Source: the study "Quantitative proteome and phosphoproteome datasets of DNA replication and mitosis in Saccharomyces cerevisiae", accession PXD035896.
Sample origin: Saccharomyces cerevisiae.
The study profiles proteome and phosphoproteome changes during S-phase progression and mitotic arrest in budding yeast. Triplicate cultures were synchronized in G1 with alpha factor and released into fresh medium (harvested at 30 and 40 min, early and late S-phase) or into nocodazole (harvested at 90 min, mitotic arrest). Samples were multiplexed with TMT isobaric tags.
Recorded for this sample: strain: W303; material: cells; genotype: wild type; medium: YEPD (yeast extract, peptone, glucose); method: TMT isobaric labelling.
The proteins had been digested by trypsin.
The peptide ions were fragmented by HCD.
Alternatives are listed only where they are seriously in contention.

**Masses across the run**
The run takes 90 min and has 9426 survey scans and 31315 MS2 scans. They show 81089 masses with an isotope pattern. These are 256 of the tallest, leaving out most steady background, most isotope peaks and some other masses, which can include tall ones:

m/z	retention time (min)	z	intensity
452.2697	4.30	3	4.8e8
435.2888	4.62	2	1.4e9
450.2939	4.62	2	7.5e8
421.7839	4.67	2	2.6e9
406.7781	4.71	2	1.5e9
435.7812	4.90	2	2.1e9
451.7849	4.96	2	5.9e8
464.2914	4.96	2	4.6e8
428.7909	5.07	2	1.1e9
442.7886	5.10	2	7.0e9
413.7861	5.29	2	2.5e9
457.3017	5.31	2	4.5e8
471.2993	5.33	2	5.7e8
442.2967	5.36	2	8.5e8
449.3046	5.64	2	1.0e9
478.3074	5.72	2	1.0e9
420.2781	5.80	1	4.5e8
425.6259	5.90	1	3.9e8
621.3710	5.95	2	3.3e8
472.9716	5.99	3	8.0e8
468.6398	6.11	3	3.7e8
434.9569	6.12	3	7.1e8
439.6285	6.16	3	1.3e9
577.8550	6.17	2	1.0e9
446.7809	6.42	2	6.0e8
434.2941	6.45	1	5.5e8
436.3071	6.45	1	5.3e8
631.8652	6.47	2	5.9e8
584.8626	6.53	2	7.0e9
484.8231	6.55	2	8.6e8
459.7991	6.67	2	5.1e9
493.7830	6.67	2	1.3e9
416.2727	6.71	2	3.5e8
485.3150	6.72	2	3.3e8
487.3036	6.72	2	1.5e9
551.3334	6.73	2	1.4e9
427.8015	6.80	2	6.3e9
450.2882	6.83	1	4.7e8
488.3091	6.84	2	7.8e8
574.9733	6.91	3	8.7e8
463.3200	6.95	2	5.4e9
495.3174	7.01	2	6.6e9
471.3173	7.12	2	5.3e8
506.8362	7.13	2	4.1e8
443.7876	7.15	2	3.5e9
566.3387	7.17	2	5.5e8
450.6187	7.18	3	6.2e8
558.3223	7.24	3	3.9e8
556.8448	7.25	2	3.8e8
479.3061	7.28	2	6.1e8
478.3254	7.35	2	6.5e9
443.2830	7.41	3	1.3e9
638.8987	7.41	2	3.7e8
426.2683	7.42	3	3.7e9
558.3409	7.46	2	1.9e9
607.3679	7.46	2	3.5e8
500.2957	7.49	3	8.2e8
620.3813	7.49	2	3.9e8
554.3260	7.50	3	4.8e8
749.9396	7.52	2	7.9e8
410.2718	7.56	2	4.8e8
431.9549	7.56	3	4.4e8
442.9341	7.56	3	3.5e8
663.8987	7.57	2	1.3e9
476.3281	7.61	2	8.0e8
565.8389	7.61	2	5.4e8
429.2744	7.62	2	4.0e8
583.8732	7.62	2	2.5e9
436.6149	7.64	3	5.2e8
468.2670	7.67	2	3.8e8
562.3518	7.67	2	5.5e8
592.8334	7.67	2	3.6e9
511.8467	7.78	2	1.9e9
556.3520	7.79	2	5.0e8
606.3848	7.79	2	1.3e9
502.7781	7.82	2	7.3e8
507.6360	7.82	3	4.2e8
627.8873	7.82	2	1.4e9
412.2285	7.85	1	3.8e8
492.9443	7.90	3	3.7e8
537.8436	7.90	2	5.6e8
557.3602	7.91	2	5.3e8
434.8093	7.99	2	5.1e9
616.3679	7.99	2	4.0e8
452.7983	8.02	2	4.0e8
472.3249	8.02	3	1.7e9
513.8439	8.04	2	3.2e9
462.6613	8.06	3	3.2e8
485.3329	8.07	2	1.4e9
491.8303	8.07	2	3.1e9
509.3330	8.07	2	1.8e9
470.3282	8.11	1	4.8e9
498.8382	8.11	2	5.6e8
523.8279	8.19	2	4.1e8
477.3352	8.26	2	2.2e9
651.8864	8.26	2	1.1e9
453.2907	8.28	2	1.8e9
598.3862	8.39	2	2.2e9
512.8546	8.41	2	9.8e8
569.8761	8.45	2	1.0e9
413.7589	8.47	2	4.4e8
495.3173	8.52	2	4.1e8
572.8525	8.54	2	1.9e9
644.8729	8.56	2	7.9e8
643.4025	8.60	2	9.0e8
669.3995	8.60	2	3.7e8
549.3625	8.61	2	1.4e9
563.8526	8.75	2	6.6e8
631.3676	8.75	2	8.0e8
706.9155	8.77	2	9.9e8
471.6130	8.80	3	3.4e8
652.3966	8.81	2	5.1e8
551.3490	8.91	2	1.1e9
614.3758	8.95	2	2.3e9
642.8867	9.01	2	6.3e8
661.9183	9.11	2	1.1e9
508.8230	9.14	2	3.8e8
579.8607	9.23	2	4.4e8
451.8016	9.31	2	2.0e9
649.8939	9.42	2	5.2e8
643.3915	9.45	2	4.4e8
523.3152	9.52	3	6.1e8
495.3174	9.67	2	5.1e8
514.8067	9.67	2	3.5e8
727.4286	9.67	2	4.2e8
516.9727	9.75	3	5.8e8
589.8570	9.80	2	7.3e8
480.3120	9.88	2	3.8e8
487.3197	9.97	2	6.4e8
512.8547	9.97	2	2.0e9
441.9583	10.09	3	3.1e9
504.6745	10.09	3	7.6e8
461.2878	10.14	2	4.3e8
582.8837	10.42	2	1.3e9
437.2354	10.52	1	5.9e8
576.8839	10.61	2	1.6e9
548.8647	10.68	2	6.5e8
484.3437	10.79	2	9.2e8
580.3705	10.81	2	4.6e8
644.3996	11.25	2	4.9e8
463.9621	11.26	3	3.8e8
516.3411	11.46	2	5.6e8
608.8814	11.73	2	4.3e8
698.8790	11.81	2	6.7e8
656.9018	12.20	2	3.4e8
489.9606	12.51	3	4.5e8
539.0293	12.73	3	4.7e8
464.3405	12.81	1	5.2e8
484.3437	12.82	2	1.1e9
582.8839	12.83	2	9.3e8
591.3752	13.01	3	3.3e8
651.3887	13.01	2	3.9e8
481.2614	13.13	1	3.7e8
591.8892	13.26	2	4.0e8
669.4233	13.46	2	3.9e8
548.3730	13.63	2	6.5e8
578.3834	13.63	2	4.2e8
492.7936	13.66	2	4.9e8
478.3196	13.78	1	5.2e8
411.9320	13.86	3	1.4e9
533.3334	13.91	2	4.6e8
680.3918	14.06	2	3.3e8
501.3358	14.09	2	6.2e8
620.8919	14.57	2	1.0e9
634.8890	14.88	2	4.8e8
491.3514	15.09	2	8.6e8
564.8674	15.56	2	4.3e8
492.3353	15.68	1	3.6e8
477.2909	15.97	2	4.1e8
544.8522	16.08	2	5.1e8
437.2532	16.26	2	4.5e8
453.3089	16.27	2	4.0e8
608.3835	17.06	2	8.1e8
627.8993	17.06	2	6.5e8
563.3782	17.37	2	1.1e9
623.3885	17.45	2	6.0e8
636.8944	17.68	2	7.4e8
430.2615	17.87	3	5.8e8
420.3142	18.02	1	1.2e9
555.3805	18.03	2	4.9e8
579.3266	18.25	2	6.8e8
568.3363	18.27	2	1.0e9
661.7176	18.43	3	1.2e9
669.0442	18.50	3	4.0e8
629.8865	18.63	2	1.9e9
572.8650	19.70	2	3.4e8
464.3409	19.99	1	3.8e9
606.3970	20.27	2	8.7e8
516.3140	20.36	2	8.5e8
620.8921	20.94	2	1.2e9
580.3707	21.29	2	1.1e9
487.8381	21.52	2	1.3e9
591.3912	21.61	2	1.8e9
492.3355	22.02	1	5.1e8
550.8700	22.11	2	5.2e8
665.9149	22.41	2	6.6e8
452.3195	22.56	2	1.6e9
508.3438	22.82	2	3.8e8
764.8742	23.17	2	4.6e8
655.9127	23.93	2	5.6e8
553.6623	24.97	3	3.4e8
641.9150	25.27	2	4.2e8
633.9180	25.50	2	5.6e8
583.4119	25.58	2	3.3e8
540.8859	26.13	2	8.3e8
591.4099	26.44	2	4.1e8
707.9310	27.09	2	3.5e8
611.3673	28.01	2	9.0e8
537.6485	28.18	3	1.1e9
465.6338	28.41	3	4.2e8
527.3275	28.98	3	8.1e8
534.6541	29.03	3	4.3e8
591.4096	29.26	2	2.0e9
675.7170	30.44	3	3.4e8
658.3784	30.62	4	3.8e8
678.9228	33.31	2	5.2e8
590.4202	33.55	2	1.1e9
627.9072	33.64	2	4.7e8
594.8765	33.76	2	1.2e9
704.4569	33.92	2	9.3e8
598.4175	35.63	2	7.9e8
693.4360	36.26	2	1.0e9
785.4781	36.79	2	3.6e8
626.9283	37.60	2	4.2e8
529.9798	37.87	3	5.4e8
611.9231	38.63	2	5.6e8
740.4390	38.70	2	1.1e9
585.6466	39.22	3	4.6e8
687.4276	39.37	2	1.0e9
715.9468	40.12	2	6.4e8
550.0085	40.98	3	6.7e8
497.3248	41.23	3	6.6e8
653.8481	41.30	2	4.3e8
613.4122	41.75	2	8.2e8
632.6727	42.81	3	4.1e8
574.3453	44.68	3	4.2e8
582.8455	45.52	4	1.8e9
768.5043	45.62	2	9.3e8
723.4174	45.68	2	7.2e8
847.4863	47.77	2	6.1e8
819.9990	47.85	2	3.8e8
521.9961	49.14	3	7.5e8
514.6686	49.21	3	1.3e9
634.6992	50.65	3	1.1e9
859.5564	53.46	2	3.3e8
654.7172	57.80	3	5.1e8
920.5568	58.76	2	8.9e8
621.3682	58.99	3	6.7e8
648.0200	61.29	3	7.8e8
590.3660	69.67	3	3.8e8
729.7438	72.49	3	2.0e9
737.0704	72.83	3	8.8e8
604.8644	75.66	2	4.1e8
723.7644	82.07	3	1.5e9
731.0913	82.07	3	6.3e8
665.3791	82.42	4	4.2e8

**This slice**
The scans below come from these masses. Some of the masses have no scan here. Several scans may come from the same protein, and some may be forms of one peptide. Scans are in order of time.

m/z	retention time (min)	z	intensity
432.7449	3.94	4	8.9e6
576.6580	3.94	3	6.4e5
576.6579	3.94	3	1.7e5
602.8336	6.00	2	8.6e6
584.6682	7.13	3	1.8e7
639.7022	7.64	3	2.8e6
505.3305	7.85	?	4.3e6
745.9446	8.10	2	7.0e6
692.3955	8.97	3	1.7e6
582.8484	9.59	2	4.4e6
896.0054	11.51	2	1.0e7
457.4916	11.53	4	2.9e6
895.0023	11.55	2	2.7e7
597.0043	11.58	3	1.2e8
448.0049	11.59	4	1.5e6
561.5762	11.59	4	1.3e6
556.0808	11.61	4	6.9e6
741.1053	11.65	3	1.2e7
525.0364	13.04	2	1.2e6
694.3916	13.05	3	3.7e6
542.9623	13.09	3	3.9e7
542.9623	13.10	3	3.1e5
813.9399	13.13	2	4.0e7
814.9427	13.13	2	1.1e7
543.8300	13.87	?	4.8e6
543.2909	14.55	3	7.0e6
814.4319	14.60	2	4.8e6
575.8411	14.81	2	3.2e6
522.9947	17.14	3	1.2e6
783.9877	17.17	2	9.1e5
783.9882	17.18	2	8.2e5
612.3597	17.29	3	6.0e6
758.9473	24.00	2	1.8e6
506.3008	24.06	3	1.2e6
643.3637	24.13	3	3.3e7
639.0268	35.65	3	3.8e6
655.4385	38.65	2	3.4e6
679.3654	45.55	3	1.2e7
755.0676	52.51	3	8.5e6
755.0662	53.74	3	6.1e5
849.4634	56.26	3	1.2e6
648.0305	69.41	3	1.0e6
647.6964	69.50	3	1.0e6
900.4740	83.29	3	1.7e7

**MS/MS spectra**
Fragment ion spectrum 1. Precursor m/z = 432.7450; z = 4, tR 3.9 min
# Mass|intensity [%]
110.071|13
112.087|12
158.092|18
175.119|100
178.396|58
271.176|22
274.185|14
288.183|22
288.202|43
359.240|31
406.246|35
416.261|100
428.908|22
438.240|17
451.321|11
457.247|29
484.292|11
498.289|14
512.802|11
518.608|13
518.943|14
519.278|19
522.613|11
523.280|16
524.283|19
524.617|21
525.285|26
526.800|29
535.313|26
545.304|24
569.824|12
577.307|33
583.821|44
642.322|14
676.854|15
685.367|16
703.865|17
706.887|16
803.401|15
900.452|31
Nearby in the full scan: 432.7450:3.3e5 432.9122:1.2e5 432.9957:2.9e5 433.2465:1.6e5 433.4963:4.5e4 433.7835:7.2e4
Peptide: [TMTpro]-NRPRPSGNEGAIR
Match probability: 99%
Ions assigned: 112.087 imm(R-NH3) | 158.092 y1-NH3 | 175.119 y1 | 271.176 y2-NH3 | 288.183 b2²⁺ | 288.202 y2 | 359.240 y3 | 406.246 b4-NH3²⁺ | 416.261 y4 | 438.240 b9³⁺ | 457.247 b10³⁺ | 498.289 b6-NH3²⁺ | 526.800 b7-NH3²⁺ | 535.313 b7²⁺ | 545.304 y5 | 577.307 y11²⁺ | 583.821 b8-NH3²⁺ | 642.322 y6-NH3 | 676.854 b10-NH3²⁺ | 685.367 b10²⁺ | 803.401 y8 | 900.452 y9

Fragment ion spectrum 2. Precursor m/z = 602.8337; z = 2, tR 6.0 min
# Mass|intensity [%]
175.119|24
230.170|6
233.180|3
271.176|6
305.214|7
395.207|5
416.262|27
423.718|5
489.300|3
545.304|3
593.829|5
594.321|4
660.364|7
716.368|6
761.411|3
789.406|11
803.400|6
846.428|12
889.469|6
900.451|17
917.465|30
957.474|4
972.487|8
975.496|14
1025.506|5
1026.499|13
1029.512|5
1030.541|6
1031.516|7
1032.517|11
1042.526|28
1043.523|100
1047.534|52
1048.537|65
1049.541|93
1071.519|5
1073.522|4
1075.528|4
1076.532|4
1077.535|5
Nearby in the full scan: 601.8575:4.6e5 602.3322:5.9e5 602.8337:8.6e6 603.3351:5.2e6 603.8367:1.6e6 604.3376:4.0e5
Compared with scan 1, this peptide measures about 523.30 Da lighter. The peaks in common include that scan's y1, y4, y5 and y8.
Peptide: [TMTpro]-PSGNEGAIR
Match probability: 99%
Ions assigned: 175.119 y1 | 271.176 y2-NH3 | 305.214 intact tag | 416.262 y4 | 489.300 b2 | 545.304 y5 | 593.829 parent-H2O²⁺ | 594.321 parent-NH3²⁺ | 660.364 b4 | 716.368 y7 | 761.411 a5 | 789.406 b5 | 803.400 y8 | 846.428 b6 | 889.469 a7 | 917.465 b7 | 1030.541 b8

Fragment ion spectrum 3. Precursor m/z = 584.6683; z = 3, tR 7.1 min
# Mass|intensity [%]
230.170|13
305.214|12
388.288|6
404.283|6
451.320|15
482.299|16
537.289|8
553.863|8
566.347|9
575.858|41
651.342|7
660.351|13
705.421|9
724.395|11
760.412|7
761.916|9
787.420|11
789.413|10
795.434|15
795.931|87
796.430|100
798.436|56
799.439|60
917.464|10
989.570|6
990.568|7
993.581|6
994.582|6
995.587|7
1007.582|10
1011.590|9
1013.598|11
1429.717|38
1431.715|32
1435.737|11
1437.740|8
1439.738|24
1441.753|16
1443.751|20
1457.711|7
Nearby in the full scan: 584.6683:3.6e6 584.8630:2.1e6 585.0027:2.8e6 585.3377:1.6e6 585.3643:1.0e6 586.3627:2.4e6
Peptide: [TMTpro]-PSGNEGAIRDK[TMTpro]
Match probability: 85%
Ions assigned: 305.214 intact tag | 451.320 y1 | 482.299 y6²⁺ | 566.347 y2 | 651.342 b10²⁺ | 705.421 y3-NH3 | 789.413 b5 | 917.464 b7

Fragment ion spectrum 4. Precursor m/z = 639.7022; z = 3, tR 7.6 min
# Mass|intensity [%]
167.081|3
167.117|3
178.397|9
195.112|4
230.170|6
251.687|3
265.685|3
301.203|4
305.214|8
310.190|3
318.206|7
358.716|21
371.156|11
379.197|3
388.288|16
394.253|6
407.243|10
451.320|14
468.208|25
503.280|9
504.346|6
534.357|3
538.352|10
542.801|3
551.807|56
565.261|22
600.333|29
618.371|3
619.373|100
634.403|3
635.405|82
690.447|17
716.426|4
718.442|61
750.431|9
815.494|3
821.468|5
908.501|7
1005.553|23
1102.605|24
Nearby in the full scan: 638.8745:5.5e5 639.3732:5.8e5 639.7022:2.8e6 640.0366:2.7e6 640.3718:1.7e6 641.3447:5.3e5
Peptide: K[TMTpro]ADVPPPSADPSK[TMTpro]
Match probability: 95%
Next best: [TMTpro]-KADVPPPSADPSK[TMTpro] (5%)
Ions assigned for the first candidate: 167.117 int. PP-CO | 195.112 int. PP | 305.214 intact tag | 310.190 b3²⁺ | 318.206 y3²⁺ | 371.156 int. PSAD | 379.197 int. PPPS | 451.320 y1 | 468.208 int. PPSAD | 503.280 y7²⁺ | 504.346 b2 | 538.352 y2 | 542.801 y8-H2O²⁺ | 551.807 y8²⁺ | 565.261 int. PPPSAD | 600.333 y9²⁺ | 619.373 b3 | 635.405 y3 | 690.447 a4 | 718.442 b4 | 750.431 y4 | 815.494 b5 | 821.468 y5 | 908.501 y6 | 1005.553 y7 | 1102.605 y8

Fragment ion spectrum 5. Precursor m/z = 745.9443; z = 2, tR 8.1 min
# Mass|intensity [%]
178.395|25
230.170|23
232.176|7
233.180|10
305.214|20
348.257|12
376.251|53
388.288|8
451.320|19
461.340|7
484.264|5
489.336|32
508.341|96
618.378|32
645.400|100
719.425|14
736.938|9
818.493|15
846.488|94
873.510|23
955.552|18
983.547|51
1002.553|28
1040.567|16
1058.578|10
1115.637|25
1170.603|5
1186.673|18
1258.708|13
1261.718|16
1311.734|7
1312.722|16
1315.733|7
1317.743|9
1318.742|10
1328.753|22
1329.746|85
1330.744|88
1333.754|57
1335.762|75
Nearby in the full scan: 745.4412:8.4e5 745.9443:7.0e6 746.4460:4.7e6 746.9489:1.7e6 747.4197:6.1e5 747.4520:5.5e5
Peptide: [TMTpro]-AIEEVHGK[TMTpro]
Match probability: 99%
Ions assigned: 305.214 intact tag | 348.257 a1 | 376.251 b1 | 451.320 y1 | 461.340 a2 | 489.336 b2 | 508.341 y2 | 618.378 b3 | 645.400 y3 | 736.938 parent-H2O²⁺ | 818.493 a5 | 846.488 b5 | 873.510 y5 | 955.552 a6 | 983.547 b6 | 1002.553 y6 | 1040.567 b7 | 1115.637 y7

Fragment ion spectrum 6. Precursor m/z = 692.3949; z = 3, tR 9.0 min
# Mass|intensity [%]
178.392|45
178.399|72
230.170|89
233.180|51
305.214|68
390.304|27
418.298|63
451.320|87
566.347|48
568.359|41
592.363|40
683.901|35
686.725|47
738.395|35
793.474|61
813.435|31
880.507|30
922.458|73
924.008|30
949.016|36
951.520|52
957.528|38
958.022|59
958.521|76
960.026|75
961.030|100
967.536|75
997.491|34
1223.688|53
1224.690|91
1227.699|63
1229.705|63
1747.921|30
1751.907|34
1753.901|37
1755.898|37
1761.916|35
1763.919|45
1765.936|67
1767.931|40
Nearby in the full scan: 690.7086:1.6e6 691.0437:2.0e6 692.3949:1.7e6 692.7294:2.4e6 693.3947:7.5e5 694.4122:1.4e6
Peptide: [TMTpro]-K[TMTpro]VNQGW[Oxidation]GDDK[TMTpro]
Match probability: 90%
Ions assigned: 305.214 intact tag | 451.320 y1 | 566.347 y2 | 568.359 b5²⁺ | 686.725 parent-NH3³⁺ | 738.395 y4 | 922.458 y5-H2O | 997.491 y6

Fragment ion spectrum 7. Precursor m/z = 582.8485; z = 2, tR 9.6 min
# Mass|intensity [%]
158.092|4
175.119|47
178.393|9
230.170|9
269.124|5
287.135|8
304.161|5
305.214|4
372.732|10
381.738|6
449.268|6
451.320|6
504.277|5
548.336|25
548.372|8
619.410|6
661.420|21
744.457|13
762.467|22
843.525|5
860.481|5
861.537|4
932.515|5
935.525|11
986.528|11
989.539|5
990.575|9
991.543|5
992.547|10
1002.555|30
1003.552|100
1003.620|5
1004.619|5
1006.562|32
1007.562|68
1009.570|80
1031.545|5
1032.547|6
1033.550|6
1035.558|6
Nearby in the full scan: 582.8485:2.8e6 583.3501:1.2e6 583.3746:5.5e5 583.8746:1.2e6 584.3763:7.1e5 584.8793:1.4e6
Peptide: [TMTpro]-GSVITVER
Match probability: 99%
Ions assigned: 158.092 y1-NH3 | 175.119 y1 | 287.135 y2-NH3 | 304.161 y2 | 305.214 intact tag | 449.268 b2 | 504.277 y4 | 548.336 b3 | 661.420 b4 | 744.457 b5-H2O | 762.467 b5 | 843.525 b6-H2O | 861.537 b6 | 990.575 b7

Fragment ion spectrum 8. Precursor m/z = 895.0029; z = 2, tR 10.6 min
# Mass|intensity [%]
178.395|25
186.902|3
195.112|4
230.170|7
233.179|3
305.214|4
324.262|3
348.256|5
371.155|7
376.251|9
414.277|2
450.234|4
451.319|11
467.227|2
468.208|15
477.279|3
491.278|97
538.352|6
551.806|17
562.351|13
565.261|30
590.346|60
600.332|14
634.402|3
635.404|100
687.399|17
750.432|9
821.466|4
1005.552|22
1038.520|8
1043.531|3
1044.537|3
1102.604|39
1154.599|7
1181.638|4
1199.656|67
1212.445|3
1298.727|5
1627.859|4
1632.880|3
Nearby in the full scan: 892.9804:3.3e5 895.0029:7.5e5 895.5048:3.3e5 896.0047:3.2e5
Relative to scan 4, the neutral mass is about 128.09 Da lighter. Shared peaks include scan 4's y2, y3, y4, y5, y7, y8, y8²⁺ and y9²⁺. Moved by the same mass: scan 4's b2 to 376.251 (b1 here), b3 to 491.278 (b2 here), b4 to 590.346 (b3 here), b5 to 687.399 (b4 here).
Peptide: [TMTpro]-ADVPPPSADPSK[TMTpro]
Match probability: 99%
Ions assigned: 195.112 int. PP | 305.214 intact tag | 348.256 a1 | 371.155 int. PSAD | 376.251 b1 | 450.234 int. PPPSA | 451.319 y1 | 468.208 int. PPSAD | 491.278 b2 | 538.352 y2 | 551.806 y8²⁺ | 562.351 a3 | 565.261 int. PPPSAD | 590.346 b3 | 600.332 y9²⁺ | 635.404 y3 | 687.399 b4 | 750.432 y4 | 821.466 y5 | 1005.552 y7 | 1102.604 y8 | 1154.599 b9 | 1181.638 y9-H2O | 1199.656 y9 | 1298.727 y10

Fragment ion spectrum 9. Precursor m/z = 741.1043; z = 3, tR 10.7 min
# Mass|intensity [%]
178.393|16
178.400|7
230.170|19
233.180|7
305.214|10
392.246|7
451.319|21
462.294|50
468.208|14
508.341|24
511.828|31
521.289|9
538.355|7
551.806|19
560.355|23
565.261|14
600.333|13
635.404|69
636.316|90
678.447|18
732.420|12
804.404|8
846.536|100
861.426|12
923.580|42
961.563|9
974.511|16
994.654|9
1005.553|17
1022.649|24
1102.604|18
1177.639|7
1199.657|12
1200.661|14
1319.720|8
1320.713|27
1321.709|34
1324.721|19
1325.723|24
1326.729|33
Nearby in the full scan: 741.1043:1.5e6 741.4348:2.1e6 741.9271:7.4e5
Compared with scan 4, the neutral mass is about 304.21 Da heavier. Recurring here: scan 4's y1, y2, y3, y7, y8, y8²⁺ and y9²⁺. Shifted by that mass, divided by the ion's charge: that scan's b3 to 923.580, b3²⁺ to 462.294, b4 to 1022.649.
Peptide: [TMTpro]-K[TMTpro]ADVPPPSADPSK[TMTpro]
Match probability: 99%
Ions assigned: 305.214 intact tag | 451.319 y1 | 462.294 b3²⁺ | 468.208 int. PPSAD | 511.828 b4²⁺ | 538.355 y2 | 551.806 y8²⁺ | 560.355 b5²⁺ | 565.261 int. PPPSAD | 600.333 y9²⁺ | 635.404 y3 | 732.420 y4-H2O | 923.580 b3 | 994.654 a4 | 1005.553 y7 | 1022.649 b4 | 1102.604 y8 | 1199.657 y9 | 1200.661 y9 M+1
Probably mixed in: [TMTpro]-SEDPAGLGK[TMTpro] (2+), giving 508.341 y2 | 521.289 b2 | 636.316 b3 | 678.447 y4 | 804.404 b5 | 846.536 y6 | 861.426 b6 | 961.563 y7 | 974.511 b7

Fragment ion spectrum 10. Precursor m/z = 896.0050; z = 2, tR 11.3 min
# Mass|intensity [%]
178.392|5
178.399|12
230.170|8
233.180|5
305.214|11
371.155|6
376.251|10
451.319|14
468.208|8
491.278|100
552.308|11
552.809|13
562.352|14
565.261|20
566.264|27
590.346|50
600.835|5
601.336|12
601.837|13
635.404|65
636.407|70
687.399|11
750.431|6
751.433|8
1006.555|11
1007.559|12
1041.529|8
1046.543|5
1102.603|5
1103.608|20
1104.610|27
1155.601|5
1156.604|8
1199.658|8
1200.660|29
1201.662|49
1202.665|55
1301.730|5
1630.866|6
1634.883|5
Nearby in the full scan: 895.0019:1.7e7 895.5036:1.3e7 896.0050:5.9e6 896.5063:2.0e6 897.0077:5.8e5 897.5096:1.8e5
Peptide: [TMTpro]-ADVPPPSADPSK[TMTpro] with an M+2 precursor
Match probability: 99%
Ions assigned: 305.214 intact tag | 371.155 int. PSAD | 376.251 b1 | 451.319 y1 | 468.208 int. PPSAD | 491.278 b2 | 562.352 a3 | 565.261 int. PPPSAD | 566.264 int. PPPSAD M+1 | 590.346 b3 | 635.404 y3 | 636.407 y3 M+1 | 687.399 b4 | 750.431 y4 | 751.433 y4 M+1 | 1102.603 y8 | 1103.608 y8 M+1 | 1104.610 y8 M+2 | 1199.658 y9 | 1200.660 y9 M+1 | 1201.662 y9 M+2 | 1202.665 y9 M+3

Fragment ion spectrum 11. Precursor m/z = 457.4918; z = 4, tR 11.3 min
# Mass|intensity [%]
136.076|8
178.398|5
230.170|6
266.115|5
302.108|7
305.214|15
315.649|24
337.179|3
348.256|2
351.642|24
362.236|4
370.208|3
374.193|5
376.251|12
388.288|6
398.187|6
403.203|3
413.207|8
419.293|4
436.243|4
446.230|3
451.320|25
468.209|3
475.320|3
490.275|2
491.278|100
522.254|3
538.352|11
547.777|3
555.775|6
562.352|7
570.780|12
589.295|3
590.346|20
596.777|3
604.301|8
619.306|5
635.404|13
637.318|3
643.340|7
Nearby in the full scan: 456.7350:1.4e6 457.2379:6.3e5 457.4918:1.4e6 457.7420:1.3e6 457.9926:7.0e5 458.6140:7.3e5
Compared with scan 8, this peptide measures about 37.95 Da heavier. The peaks in common include that scan's b1, b2, b3, y1, y2 and y3. Moved by the same mass, divided by the ion's charge: that scan's y8²⁺ to 570.780, y9²⁺ to 619.306.
Peptide: [TMTpro]-ADVPPPSADPSK[TMTpro] + a calcium ion in place of two protons (+37.947 Da) (site open)
Match probability: 90%
Ions assigned: 305.214 intact tag | 348.256 a1 | 376.251 b1 | 451.320 y1 | 491.278 b2 | 522.254 y7²⁺ | 538.352 y2 | 562.352 a3 | 570.780 y8²⁺ | 590.346 b3 | 619.306 y9²⁺ | 635.404 y3

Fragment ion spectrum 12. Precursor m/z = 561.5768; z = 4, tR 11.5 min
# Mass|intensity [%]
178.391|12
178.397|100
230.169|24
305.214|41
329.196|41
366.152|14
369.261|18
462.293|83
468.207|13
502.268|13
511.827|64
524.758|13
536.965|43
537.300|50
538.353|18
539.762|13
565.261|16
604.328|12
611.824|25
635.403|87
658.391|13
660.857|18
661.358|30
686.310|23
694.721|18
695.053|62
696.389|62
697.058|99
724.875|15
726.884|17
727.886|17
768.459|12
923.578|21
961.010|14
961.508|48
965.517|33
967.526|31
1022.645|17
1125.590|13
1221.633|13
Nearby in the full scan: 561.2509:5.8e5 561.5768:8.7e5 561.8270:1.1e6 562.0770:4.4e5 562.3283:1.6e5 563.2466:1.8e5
Peptide: [TMTpro]-K[TMTpro]ADVPPPSADPSK[TMTpro], carrying a sodium ion in place of a proton (+21.982 Da) at an undetermined site
Match probability: 40%
Ions assigned: 305.214 intact tag | 369.261 b1²⁺ | 462.293 b3²⁺ | 511.827 b4²⁺ | 538.353 y2 | 635.403 y3 | 660.857 y10²⁺ | 923.578 b3 | 1022.645 b4 | 1221.633 y9

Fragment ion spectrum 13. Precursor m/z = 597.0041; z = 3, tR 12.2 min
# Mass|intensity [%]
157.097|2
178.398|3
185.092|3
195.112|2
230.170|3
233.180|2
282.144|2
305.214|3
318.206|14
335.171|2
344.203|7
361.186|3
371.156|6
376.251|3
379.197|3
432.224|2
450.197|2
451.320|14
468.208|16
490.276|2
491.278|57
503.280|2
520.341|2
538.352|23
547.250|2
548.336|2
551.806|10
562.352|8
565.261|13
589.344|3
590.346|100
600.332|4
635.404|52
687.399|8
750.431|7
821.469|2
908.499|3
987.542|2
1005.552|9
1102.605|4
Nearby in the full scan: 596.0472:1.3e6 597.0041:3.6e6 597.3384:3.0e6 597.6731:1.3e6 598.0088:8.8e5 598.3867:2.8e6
Same neutral mass as scan 8, at another charge, but 2 min later. The peaks in common include scan 8's y2, y3, y4, y5, y7, y8, y8²⁺ and y9²⁺.
Peptide: [TMTpro]-ADVPPPSADPSK[TMTpro]
Match probability: 99%
Ions assigned: 157.097 int. PS-CO | 185.092 int. PS | 195.112 int. PP | 282.144 int. PPS | 305.214 intact tag | 318.206 y3²⁺ | 371.156 int. PSAD | 376.251 b1 | 379.197 int. PPPS | 451.320 y1 | 468.208 int. PPSAD | 491.278 b2 | 503.280 y7²⁺ | 520.341 y2-H2O | 538.352 y2 | 551.806 y8²⁺ | 562.352 a3 | 565.261 int. PPPSAD | 590.346 b3 | 600.332 y9²⁺ | 635.404 y3 | 687.399 b4 | 750.431 y4 | 821.469 y5 | 908.499 y6 | 987.542 y7-H2O | 1005.552 y7 | 1102.605 y8

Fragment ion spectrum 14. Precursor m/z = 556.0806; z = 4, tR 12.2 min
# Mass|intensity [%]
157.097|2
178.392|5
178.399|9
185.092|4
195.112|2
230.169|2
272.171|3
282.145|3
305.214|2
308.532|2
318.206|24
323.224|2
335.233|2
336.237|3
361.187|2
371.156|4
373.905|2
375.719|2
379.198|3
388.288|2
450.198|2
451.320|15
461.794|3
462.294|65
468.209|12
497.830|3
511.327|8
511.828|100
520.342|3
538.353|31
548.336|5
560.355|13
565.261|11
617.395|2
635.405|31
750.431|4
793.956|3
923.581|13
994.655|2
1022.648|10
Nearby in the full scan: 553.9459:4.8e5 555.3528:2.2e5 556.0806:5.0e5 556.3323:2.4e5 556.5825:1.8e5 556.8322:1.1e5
Same neutral mass as scan 9, in a different charge state, but 2 min later. Recurring here: that scan's b3, b3²⁺, b4, b4²⁺, b5²⁺, y1, y2 and y3.
Peptide: [TMTpro]-K[TMTpro]ADVPPPSADPSK[TMTpro]
Match probability: 99%
Ions assigned: 157.097 int. PS-CO | 185.092 int. PS | 195.112 int. PP | 282.145 int. PPS | 305.214 intact tag | 318.206 y3²⁺ | 371.156 int. PSAD | 375.719 y4²⁺ | 379.198 int. PPPS | 451.320 y1 | 462.294 b3²⁺ | 468.209 int. PPSAD | 511.828 b4²⁺ | 520.342 y2-H2O | 538.353 y2 | 560.355 b5²⁺ | 565.261 int. PPPSAD | 617.395 y3-H2O | 635.405 y3 | 750.431 y4 | 793.956 b10²⁺ | 923.581 b3 | 994.655 a4 | 1022.648 b4

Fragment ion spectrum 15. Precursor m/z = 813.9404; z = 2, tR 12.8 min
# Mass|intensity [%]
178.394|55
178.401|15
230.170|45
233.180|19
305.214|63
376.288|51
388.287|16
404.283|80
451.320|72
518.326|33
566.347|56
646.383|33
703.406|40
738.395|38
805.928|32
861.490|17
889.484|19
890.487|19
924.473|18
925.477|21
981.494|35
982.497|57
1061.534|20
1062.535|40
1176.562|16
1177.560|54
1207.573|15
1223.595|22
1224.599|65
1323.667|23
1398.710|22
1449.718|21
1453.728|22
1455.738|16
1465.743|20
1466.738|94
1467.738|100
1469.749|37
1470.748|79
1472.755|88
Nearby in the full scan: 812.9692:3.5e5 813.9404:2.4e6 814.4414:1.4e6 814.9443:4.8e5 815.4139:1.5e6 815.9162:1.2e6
Relative to scan 6, the neutral mass is about 448.30 Da lighter. The peaks in common include that scan's y1, y2 and y4.
Peptide: [TMTpro]-VNQGWGDDK[TMTpro]
Match probability: 99%
Ions assigned: 305.214 intact tag | 376.288 a1 | 404.283 b1 | 451.320 y1 | 518.326 b2 | 566.347 y2 | 646.383 b3 | 703.406 b4 | 738.395 y4 | 861.490 a5 | 889.484 b5 | 890.487 b5 M+1 | 924.473 y5 | 925.477 y5 M+1 | 981.494 y6 | 1061.534 b7 | 1176.562 b8 | 1223.595 y8

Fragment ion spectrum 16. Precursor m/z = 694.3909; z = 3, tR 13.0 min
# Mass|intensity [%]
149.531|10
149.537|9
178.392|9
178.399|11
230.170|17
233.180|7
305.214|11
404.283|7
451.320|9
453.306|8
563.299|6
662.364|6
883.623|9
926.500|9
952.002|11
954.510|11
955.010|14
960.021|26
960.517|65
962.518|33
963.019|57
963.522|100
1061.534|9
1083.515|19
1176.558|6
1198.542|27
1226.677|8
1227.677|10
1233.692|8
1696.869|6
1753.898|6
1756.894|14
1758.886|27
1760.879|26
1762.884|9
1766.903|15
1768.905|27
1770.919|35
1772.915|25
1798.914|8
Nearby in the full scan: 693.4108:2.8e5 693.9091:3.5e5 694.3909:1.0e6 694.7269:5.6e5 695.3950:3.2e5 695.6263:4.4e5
Peptide: [TMTpro]-VNQGWGDDK[TMTpro]K[TMTpro] with a sodium ion in place of a proton (+21.982 Da) (unlocalised)
Match probability: 40%
Ions assigned: 305.214 intact tag | 404.283 b1 | 451.320 y1 | 883.623 y2 | 1083.515 b7 | 1198.542 b8

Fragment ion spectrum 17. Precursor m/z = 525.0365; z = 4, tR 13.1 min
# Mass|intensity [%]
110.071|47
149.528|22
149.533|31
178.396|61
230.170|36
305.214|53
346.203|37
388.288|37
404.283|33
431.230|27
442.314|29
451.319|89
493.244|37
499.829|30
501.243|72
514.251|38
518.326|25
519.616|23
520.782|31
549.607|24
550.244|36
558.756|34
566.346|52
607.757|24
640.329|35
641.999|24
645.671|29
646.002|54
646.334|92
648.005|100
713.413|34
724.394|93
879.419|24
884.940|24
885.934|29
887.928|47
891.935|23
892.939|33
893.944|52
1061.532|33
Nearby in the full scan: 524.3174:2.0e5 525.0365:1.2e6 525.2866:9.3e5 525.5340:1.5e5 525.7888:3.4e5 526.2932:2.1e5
Peptide: [TMTpro]-VNQGWGDDK[TMTpro]K[TMTpro], carrying a calcium ion in place of two protons (+37.947 Da) at an undetermined site
Match probability: 40%
Ions assigned: 305.214 intact tag | 404.283 b1 | 442.314 y2²⁺ | 451.319 y1 | 499.829 y3²⁺ | 518.326 b2 | 520.782 parent-NH3⁴⁺

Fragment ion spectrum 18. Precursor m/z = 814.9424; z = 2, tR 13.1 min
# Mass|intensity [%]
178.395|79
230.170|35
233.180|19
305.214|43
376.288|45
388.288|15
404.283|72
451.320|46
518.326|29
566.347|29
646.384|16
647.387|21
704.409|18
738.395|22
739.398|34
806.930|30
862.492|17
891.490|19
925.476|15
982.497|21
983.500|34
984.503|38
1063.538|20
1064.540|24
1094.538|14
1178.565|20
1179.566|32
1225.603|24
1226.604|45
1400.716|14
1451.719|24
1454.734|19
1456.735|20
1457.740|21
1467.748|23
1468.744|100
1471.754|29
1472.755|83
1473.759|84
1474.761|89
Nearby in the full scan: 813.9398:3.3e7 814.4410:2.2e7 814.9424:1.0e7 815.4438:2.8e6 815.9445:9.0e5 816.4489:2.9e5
Peptide: [TMTpro]-VNQGWGDDK[TMTpro] with an M+2 precursor
Match probability: 99%
Ions assigned: 305.214 intact tag | 376.288 a1 | 404.283 b1 | 451.320 y1 | 518.326 b2 | 566.347 y2 | 646.384 b3 | 647.387 b3 M+1 | 738.395 y4 | 739.398 y4 M+1

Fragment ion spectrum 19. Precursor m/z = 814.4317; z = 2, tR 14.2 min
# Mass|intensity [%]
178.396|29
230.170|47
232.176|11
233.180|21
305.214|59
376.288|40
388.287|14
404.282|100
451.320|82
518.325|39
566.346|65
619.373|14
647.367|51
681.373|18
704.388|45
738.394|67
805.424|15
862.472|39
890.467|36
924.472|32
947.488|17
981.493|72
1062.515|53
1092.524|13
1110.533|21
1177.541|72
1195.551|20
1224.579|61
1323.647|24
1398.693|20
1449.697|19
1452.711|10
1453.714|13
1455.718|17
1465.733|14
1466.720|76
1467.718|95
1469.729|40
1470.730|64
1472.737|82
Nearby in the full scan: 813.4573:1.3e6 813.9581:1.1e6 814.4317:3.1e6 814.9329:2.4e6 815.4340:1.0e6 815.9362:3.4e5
Relative to scan 15, the neutral mass is about 0.98 Da heavier. The peaks in common include that scan's b1, b2, y1, y2, y4, y5 and y6. Moved by the same mass: that scan's b3 to 647.367, b4 to 704.388, b5 to 890.467, b7 to 1062.515, b8 to 1177.541.
Peptide: [TMTpro]-VNQ[Deamidated]GWGDDK[TMTpro]
Match probability: 99%
Ions assigned: 305.214 intact tag | 376.288 a1 | 404.282 b1 | 451.320 y1 | 518.325 b2 | 566.346 y2 | 619.373 a3 | 647.367 b3 | 681.373 y3 | 704.388 b4 | 738.394 y4 | 805.424 parent-H2O²⁺ | 862.472 a5 | 890.467 b5 | 924.472 y5 | 947.488 b6 | 981.493 y6 | 1062.515 b7 | 1092.524 y7-H2O | 1110.533 y7 | 1177.541 b8 | 1224.579 y8

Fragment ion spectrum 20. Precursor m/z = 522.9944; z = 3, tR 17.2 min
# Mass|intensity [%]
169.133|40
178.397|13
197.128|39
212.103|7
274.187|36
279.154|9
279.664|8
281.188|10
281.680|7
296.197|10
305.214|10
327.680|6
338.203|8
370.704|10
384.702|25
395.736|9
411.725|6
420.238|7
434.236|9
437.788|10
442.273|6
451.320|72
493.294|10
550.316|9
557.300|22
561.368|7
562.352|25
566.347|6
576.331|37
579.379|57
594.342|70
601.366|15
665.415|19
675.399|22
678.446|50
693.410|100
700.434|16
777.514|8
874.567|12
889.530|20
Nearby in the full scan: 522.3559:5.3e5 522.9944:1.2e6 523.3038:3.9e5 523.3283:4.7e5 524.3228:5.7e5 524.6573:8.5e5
Peptide: [TMTpro]-STTVPVVQK[TMTpro]
Match probability: 99%
Ions assigned: 169.133 int. VP-CO | 197.128 int. VP | 281.680 y2-NH3²⁺ | 296.197 int. VPV | 305.214 intact tag | 437.788 y5²⁺ | 451.320 y1 | 493.294 b2 | 561.368 y2-H2O | 562.352 y2-NH3 | 566.347 a3 | 576.331 b3-H2O | 579.379 y2 | 594.342 b3 | 665.415 a4 | 675.399 b4-H2O | 678.446 y3 | 693.410 b4 | 777.514 y4 | 874.567 y5 | 889.530 b6

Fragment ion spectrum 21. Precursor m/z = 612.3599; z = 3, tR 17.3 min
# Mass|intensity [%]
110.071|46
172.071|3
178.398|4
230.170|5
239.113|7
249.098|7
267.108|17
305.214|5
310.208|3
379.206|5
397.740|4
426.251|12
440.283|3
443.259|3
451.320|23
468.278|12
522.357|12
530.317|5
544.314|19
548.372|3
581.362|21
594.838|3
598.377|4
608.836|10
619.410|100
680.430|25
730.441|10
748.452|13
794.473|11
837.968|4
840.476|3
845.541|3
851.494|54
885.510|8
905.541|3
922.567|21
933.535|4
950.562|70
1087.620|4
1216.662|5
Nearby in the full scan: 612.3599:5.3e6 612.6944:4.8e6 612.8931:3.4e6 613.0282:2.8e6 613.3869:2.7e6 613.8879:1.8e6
Peptide: [TMTpro]-YLVNGVHEPAK[TMTpro]
Match probability: 99%
Ions assigned: 110.071 imm(H) | 172.071 int. NG | 239.113 int. HE-CO | 249.098 int. HE-H2O | 267.108 int. HE | 305.214 intact tag | 310.208 y3²⁺ | 440.283 a1 | 443.259 y5²⁺ | 451.320 y1 | 468.278 b1 | 522.357 y2 | 544.314 b7²⁺ | 581.362 b2 | 608.836 b8²⁺ | 619.410 y3 | 680.430 b3 | 730.441 y4-H2O | 748.452 y4 | 794.473 b4 | 851.494 b5 | 885.510 y5 | 922.567 a6 | 933.535 b6-NH3 | 950.562 b6 | 1087.620 b7 | 1216.662 b8

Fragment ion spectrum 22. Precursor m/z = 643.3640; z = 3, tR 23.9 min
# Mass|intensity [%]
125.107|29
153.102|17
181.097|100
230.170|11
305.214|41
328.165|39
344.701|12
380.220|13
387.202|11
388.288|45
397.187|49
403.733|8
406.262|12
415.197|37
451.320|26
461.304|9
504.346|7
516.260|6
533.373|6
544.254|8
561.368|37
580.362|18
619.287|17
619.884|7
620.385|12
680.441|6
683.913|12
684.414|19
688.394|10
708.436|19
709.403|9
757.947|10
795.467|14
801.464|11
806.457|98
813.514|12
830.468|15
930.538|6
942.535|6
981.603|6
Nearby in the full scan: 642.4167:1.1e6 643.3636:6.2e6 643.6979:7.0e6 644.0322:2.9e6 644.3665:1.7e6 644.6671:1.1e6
Peptide: no confident match

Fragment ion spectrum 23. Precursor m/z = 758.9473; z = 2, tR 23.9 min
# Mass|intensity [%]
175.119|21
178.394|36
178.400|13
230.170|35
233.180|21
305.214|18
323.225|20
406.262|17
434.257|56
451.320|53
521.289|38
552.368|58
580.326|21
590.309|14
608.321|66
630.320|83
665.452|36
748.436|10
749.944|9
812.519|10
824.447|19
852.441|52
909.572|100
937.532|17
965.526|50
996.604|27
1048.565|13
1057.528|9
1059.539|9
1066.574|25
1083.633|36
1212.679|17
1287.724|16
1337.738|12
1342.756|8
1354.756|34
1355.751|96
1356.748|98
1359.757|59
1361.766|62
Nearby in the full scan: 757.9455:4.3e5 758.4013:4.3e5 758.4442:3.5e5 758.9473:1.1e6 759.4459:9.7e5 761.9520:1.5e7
Peptide: [TMTpro]-ESSPFLTK[TMTpro]
Match probability: 99%
Ions assigned: 305.214 intact tag | 406.262 a1 | 434.257 b1 | 451.320 y1 | 521.289 b2 | 552.368 y2 | 580.326 a3 | 590.309 b3-H2O | 608.321 b3 | 665.452 y3 | 749.944 parent-H2O²⁺ | 812.519 y4 | 824.447 a5 | 852.441 b5 | 909.572 y5 | 937.532 a6 | 965.526 b6 | 996.604 y6 | 1048.565 b7-H2O | 1066.574 b7 | 1083.633 y7

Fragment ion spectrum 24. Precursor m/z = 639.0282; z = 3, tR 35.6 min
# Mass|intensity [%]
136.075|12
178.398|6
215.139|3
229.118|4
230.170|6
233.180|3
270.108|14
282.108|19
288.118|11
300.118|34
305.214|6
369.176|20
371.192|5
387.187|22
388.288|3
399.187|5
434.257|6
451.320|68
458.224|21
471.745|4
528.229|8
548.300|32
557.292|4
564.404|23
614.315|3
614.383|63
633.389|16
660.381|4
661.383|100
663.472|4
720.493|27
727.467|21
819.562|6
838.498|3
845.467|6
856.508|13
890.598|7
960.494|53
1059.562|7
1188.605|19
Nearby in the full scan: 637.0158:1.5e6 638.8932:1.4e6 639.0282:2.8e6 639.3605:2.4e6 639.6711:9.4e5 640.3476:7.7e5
Peptide: [TMTpro]-ENLPSDVELYK[TMTpro]
Match probability: 99%
Ions assigned: 136.075 imm(Y) | 229.118 int. VE | 282.108 int. PSD-H2O | 300.118 int. PSD | 305.214 intact tag | 399.187 int. PSDV | 434.257 b1 | 451.320 y1 | 528.229 int. PSDVE | 548.300 b2 | 614.383 y2 | 633.389 a3 | 661.383 b3 | 727.467 y3 | 838.498 y4-H2O | 845.467 b5 | 856.508 y4 | 960.494 b6 | 1059.562 b7 | 1188.605 b8

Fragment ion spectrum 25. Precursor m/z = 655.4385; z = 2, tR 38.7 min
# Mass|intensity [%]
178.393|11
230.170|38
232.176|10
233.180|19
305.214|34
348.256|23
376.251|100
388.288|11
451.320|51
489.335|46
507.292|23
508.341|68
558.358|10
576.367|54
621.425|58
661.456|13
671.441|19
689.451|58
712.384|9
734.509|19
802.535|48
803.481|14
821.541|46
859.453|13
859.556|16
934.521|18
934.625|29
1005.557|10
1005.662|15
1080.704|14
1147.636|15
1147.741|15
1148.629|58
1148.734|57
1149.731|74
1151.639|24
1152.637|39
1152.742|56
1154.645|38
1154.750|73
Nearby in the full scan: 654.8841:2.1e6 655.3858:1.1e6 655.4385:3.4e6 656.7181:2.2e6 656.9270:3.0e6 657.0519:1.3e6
Peptide: [TMTpro]-ALSLGLK[TMTpro]
Match probability: 60%
Next best: [TMTpro]-LASLGLK[TMTpro] (10%)
Ions assigned for the first candidate: 305.214 intact tag | 348.256 a1 | 376.251 b1 | 451.320 y1 | 489.335 b2 | 558.358 b3-H2O | 576.367 b3 | 621.425 y3 | 661.456 a4 | 671.441 b4-H2O | 689.451 b4 | 734.509 y4 | 821.541 y5 | 859.556 b6 | 934.625 y6

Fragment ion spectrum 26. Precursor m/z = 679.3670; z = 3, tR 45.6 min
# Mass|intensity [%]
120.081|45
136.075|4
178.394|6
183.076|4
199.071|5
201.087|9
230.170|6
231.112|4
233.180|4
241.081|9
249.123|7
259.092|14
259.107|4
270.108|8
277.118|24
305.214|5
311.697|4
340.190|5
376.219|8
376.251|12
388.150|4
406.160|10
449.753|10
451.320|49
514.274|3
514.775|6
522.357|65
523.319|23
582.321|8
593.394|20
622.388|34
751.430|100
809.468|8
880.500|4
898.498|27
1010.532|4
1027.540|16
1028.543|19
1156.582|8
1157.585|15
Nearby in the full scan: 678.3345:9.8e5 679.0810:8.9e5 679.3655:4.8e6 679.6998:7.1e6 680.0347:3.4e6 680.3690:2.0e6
Peptide: [TMTpro]-AFVEFEEAESAAK[TMTpro]
Match probability: 99%
Ions assigned: 120.081 imm(F) | 183.076 int. EA-H2O | 201.087 int. EA | 241.081 int. EE-H2O | 249.123 int. EF-CO | 259.092 int. EE | 259.107 int. EF-H2O | 277.118 int. EF | 305.214 intact tag | 376.251 b1 | 388.150 int. EFE-H2O | 406.160 int. EFE | 451.320 y1 | 522.357 y2 | 523.319 b2 | 593.394 y3 | 622.388 b3 | 751.430 b4 | 809.468 y5 | 880.500 y6 | 898.498 b5 | 1027.540 b6 | 1028.543 b6 M+1 | 1156.582 b7

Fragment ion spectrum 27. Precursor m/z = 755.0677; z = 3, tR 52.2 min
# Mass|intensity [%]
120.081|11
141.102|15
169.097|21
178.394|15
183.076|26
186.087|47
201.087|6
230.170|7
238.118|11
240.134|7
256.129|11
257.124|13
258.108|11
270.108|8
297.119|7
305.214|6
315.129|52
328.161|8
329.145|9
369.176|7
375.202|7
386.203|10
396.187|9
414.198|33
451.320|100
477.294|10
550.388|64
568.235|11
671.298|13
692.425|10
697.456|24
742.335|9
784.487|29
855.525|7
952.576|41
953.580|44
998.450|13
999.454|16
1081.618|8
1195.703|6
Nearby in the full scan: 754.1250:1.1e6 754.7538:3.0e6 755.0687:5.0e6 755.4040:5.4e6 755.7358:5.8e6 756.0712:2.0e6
Peptide: [Acetyl]-SANVQEAANAAIEPASFVK[TMTpro]
Match probability: 99%
Ions assigned: 120.081 imm(F) | 141.102 int. PA-CO | 169.097 int. PA | 183.076 b2-H2O | 186.087 int. AN | 201.087 b2 | 238.118 int. PAS-H2O | 256.129 int. PAS | 257.124 int. AAN | 258.108 int. QE | 297.119 b3-H2O | 305.214 intact tag | 315.129 b3 | 328.161 int. AANA | 329.145 int. QEA | 386.203 a4 | 396.187 b4-H2O | 414.198 b4 | 451.320 y1 | 550.388 y2 | 671.298 b6 | 697.456 y3 | 742.335 b7 | 784.487 y4 | 855.525 y5 | 952.576 y6 | 953.580 y6 M+1 | 998.450 b10 | 999.454 b10 M+1 | 1081.618 y7

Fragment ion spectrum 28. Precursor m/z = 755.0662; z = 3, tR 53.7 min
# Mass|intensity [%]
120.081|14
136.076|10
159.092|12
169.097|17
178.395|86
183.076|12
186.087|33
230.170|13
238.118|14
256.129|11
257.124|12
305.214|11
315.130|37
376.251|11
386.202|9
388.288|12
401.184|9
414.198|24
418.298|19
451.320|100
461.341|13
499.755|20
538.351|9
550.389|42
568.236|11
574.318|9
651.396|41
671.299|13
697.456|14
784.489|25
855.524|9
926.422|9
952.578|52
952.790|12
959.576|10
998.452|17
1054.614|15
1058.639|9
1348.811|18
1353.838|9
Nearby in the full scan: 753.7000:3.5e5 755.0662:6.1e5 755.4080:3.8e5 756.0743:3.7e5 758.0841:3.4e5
The same precursor as scan 27, but 2 min later. Shared peaks include that scan's b6, b10, y1, y2, y3, y4, y5 and y6.
Peptide: [Acetyl]-SANVQEAANAAIEPASFVK[TMTpro]
Match probability: 99%
Ions assigned: 120.081 imm(F) | 169.097 int. PA | 183.076 b2-H2O | 186.087 int. AN | 238.118 int. PAS-H2O | 256.129 int. PAS | 257.124 int. AAN | 305.214 intact tag | 315.130 b3 | 386.202 a4 | 414.198 b4 | 451.320 y1 | 550.389 y2 | 671.299 b6 | 697.456 y3 | 784.489 y4 | 855.524 y5 | 952.578 y6 | 998.452 b10

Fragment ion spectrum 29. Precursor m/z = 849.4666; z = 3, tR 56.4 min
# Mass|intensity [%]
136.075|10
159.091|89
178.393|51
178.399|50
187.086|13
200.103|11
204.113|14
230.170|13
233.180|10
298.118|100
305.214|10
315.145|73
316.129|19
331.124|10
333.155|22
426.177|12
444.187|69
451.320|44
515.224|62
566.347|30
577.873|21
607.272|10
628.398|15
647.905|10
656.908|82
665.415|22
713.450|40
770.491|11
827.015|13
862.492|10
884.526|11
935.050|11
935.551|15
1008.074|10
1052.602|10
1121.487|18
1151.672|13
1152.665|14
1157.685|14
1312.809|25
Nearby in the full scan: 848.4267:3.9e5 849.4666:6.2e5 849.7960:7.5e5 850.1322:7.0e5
Peptide: [Acetyl]-SWQAYTDNLIGTGK[TMTpro]VDK[TMTpro]
Match probability: 99%
Ions assigned: 136.075 imm(Y) | 159.091 imm(W) | 200.103 int. QA | 298.118 b2-H2O | 305.214 intact tag | 315.145 int. WQ | 316.129 b2 | 331.124 int. TDN | 426.177 b3-H2O | 444.187 b3 | 451.320 y1 | 515.224 b4 | 566.347 y2 | 577.873 y5²⁺ | 628.398 y6²⁺ | 647.905 y7-H2O²⁺ | 656.908 y7²⁺ | 665.415 y3 | 713.450 y8²⁺ | 827.015 y10²⁺ | 884.526 y11²⁺ | 935.050 y12²⁺ | 935.551 y12²⁺ M+1 | 1008.074 y13-NH3²⁺ | 1121.487 b9 | 1312.809 y7

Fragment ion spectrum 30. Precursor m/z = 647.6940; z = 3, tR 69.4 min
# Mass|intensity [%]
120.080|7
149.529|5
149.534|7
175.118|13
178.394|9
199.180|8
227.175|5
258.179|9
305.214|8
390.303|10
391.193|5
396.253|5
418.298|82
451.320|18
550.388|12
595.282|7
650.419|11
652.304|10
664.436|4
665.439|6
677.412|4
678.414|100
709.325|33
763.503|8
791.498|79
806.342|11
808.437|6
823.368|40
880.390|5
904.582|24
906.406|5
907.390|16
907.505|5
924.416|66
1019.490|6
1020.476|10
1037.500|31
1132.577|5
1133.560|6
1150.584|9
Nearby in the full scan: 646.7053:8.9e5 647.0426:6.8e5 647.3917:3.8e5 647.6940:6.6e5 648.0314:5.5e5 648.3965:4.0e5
Peptide: [TMTpro]-IPYILLTNGGGFSER
Match probability: 99%
Ions assigned: 120.080 imm(F) | 175.118 y1 | 199.180 int. IL-CO | 227.175 int. IL | 305.214 intact tag | 390.303 a1 | 391.193 y3 | 418.298 b1 | 595.282 y5 | 650.419 a3 | 652.304 y6 | 678.414 b3 | 709.325 y7 | 763.503 a4 | 791.498 b4 | 806.342 y8-NH3 | 823.368 y8 | 904.582 b5 | 906.406 y9-H2O | 907.390 y9-NH3 | 924.416 y9 | 1019.490 y10-H2O | 1020.476 y10-NH3 | 1037.500 y10 | 1132.577 y11-H2O | 1133.560 y11-NH3 | 1150.584 y11

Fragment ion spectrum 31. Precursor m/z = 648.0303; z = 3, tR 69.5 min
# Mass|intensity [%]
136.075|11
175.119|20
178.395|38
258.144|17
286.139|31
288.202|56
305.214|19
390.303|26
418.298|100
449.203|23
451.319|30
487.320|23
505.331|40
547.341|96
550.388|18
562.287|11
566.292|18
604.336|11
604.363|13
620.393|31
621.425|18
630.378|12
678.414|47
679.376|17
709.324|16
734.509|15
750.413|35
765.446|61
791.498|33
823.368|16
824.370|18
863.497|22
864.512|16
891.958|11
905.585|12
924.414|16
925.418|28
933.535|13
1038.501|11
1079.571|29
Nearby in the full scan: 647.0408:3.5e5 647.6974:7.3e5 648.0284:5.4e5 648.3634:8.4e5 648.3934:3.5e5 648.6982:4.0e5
Peptide: [TMTpro]-IPYILLTNGGGFSER with an M+1 precursor
Match probability: 99%
Ions assigned: 136.075 imm(Y) | 175.119 y1 | 305.214 intact tag | 390.303 a1 | 418.298 b1 | 678.414 b3 | 709.324 y7 | 791.498 b4 | 823.368 y8 | 824.370 y8 M+1 | 924.414 y9 | 925.418 y9 M+1

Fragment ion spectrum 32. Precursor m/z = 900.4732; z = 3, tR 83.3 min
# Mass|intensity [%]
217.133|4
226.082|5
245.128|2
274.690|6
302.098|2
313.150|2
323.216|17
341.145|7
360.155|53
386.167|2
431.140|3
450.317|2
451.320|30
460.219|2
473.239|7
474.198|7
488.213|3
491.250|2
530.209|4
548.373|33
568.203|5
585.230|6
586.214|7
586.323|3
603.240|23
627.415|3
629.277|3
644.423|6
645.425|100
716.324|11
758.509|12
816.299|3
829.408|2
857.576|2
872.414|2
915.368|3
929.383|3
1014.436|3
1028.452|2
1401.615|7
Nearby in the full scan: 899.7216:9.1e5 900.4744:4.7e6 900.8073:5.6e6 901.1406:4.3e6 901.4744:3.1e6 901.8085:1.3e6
Peptide: [Acetyl]-SNPFDLLGNDVEDADVVVLPPK[TMTpro]
Match probability: 90%
Ions assigned: 217.133 int. PF-CO | 226.082 b2-H2O | 245.128 int. PF | 274.690 y2²⁺ | 302.098 int. DAD | 313.150 a3 | 323.216 y3²⁺ | 341.145 b3 | 360.155 int. PFD | 386.167 int. GNDV | 431.140 int. EDAD | 451.320 y1 | 460.219 a4 | 473.239 int. PFDL | 474.198 int. NPFD | 488.213 b4 | 548.373 y2 | 585.230 b5-H2O | 586.214 b5-NH3 | 586.323 int. PFDLL | 603.240 b5 | 627.415 y3-H2O | 645.425 y3 | 716.324 b6 | 758.509 y4 | 829.408 b7 | 857.576 y5

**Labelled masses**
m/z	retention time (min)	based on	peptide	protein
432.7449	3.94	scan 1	[TMTpro]-NRPRPSGNEGAIR	STM1
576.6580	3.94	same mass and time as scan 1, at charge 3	[TMTpro]-NRPRPSGNEGAIR	STM1
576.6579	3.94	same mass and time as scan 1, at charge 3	[TMTpro]-NRPRPSGNEGAIR	STM1
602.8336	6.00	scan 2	[TMTpro]-PSGNEGAIR	STM1
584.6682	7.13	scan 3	[TMTpro]-PSGNEGAIRDK[TMTpro]	STM1
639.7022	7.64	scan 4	K[TMTpro]ADVPPPSADPSK[TMTpro] (site uncertain)	STM1
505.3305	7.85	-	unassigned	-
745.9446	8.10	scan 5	[TMTpro]-AIEEVHGK[TMTpro]	NPL3
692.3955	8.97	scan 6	[TMTpro]-K[TMTpro]VNQGW[Oxidation]GDDK[TMTpro]	STM1
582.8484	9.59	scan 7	[TMTpro]-GSVITVER	NPL3
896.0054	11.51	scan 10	[TMTpro]-ADVPPPSADPSK[TMTpro] with an M+2 precursor	STM1
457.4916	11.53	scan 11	[TMTpro]-ADVPPPSADPSK[TMTpro] + a calcium ion in place of two protons (+37.947 Da) (site open)	STM1
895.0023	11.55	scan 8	[TMTpro]-ADVPPPSADPSK[TMTpro]	STM1
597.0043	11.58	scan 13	[TMTpro]-ADVPPPSADPSK[TMTpro]	STM1
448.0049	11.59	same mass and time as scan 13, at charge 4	[TMTpro]-ADVPPPSADPSK[TMTpro]	STM1
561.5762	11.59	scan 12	[TMTpro]-K[TMTpro]ADVPPPSADPSK[TMTpro], carrying a sodium ion in place of a proton (+21.982 Da) at an undetermined site (only a guess)	STM1, if the peptide is right
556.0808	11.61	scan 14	[TMTpro]-K[TMTpro]ADVPPPSADPSK[TMTpro]	STM1
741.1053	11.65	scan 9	[TMTpro]-K[TMTpro]ADVPPPSADPSK[TMTpro]	STM1
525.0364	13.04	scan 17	[TMTpro]-VNQGWGDDK[TMTpro]K[TMTpro] and a calcium ion in place of two protons (+37.947 Da), position not fixed by the fragments (only a guess)	STM1, if the peptide is right
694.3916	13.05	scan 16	[TMTpro]-VNQGWGDDK[TMTpro]K[TMTpro] plus a sodium ion in place of a proton (+21.982 Da), site not determined (only a guess)	STM1, if the peptide is right
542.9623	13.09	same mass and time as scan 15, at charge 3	[TMTpro]-VNQGWGDDK[TMTpro]	STM1
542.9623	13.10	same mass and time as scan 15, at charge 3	[TMTpro]-VNQGWGDDK[TMTpro]	STM1
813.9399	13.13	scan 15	[TMTpro]-VNQGWGDDK[TMTpro]	STM1
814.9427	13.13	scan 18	[TMTpro]-VNQGWGDDK[TMTpro] with an M+2 precursor	STM1
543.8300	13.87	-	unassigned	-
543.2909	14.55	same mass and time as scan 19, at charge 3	[TMTpro]-VNQ[Deamidated]GWGDDK[TMTpro]	STM1
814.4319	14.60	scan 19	[TMTpro]-VNQ[Deamidated]GWGDDK[TMTpro]	STM1
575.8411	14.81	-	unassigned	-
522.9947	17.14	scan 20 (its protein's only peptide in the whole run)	[TMTpro]-STTVPVVQK[TMTpro]	Conserved protein (A6ZU73) (rests on one peptide)
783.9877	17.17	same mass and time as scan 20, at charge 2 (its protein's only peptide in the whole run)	[TMTpro]-STTVPVVQK[TMTpro]	Conserved protein (A6ZU73) (rests on one peptide)
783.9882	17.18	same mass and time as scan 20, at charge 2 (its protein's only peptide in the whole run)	[TMTpro]-STTVPVVQK[TMTpro]	Conserved protein (A6ZU73) (rests on one peptide)
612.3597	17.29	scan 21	[TMTpro]-YLVNGVHEPAK[TMTpro]	TIF5
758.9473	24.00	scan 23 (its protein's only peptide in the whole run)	[TMTpro]-ESSPFLTK[TMTpro]	MSC1 (rests on one peptide)
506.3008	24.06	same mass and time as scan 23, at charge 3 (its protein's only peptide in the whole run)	[TMTpro]-ESSPFLTK[TMTpro]	MSC1 (rests on one peptide)
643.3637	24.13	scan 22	unassigned	-
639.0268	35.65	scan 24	[TMTpro]-ENLPSDVELYK[TMTpro]	TIF5
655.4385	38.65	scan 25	[TMTpro]-ALSLGLK[TMTpro] (uncertain)	-
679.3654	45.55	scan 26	[TMTpro]-AFVEFEEAESAAK[TMTpro]	NPL3
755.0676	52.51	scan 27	[Acetyl]-SANVQEAANAAIEPASFVK[TMTpro]	YML079W
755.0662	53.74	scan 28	[Acetyl]-SANVQEAANAAIEPASFVK[TMTpro]	YML079W
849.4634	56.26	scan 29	[Acetyl]-SWQAYTDNLIGTGK[TMTpro]VDK[TMTpro]	PFY1
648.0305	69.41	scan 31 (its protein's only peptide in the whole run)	[TMTpro]-IPYILLTNGGGFSER with an M+1 precursor	YKR070W (rests on one peptide)
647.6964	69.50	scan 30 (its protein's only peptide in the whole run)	[TMTpro]-IPYILLTNGGGFSER	YKR070W (rests on one peptide)
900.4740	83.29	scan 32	[Acetyl]-SNPFDLLGNDVEDADVVVLPPK[TMTpro]	STM1

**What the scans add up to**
- Scans 1, 2, 3, 4, 6, 8, 9, 10, 11, 13, 14, 15, 18, 19 and 32: 8 peptides of Suppressor protein STM1 (STM1, P39015). These scans cover residues 2-23, 34-46, 50-64 and 105-114 of its 273 residues. Scans 12, 16 and 17 may belong here too.
- Scans 5, 7 and 26: 3 peptides of Serine/arginine (SR)-type shuttling mRNA binding protein NPL3 (NPL3, Q01560). These scans cover residues 161-181 and 265-272 of its 414 residues.
- Scans 21 and 24: 2 peptides of Eukaryotic translation initiation factor 5 (TIF5, P38431). These scans cover residues 74-84 and 264-274 of its 405 residues.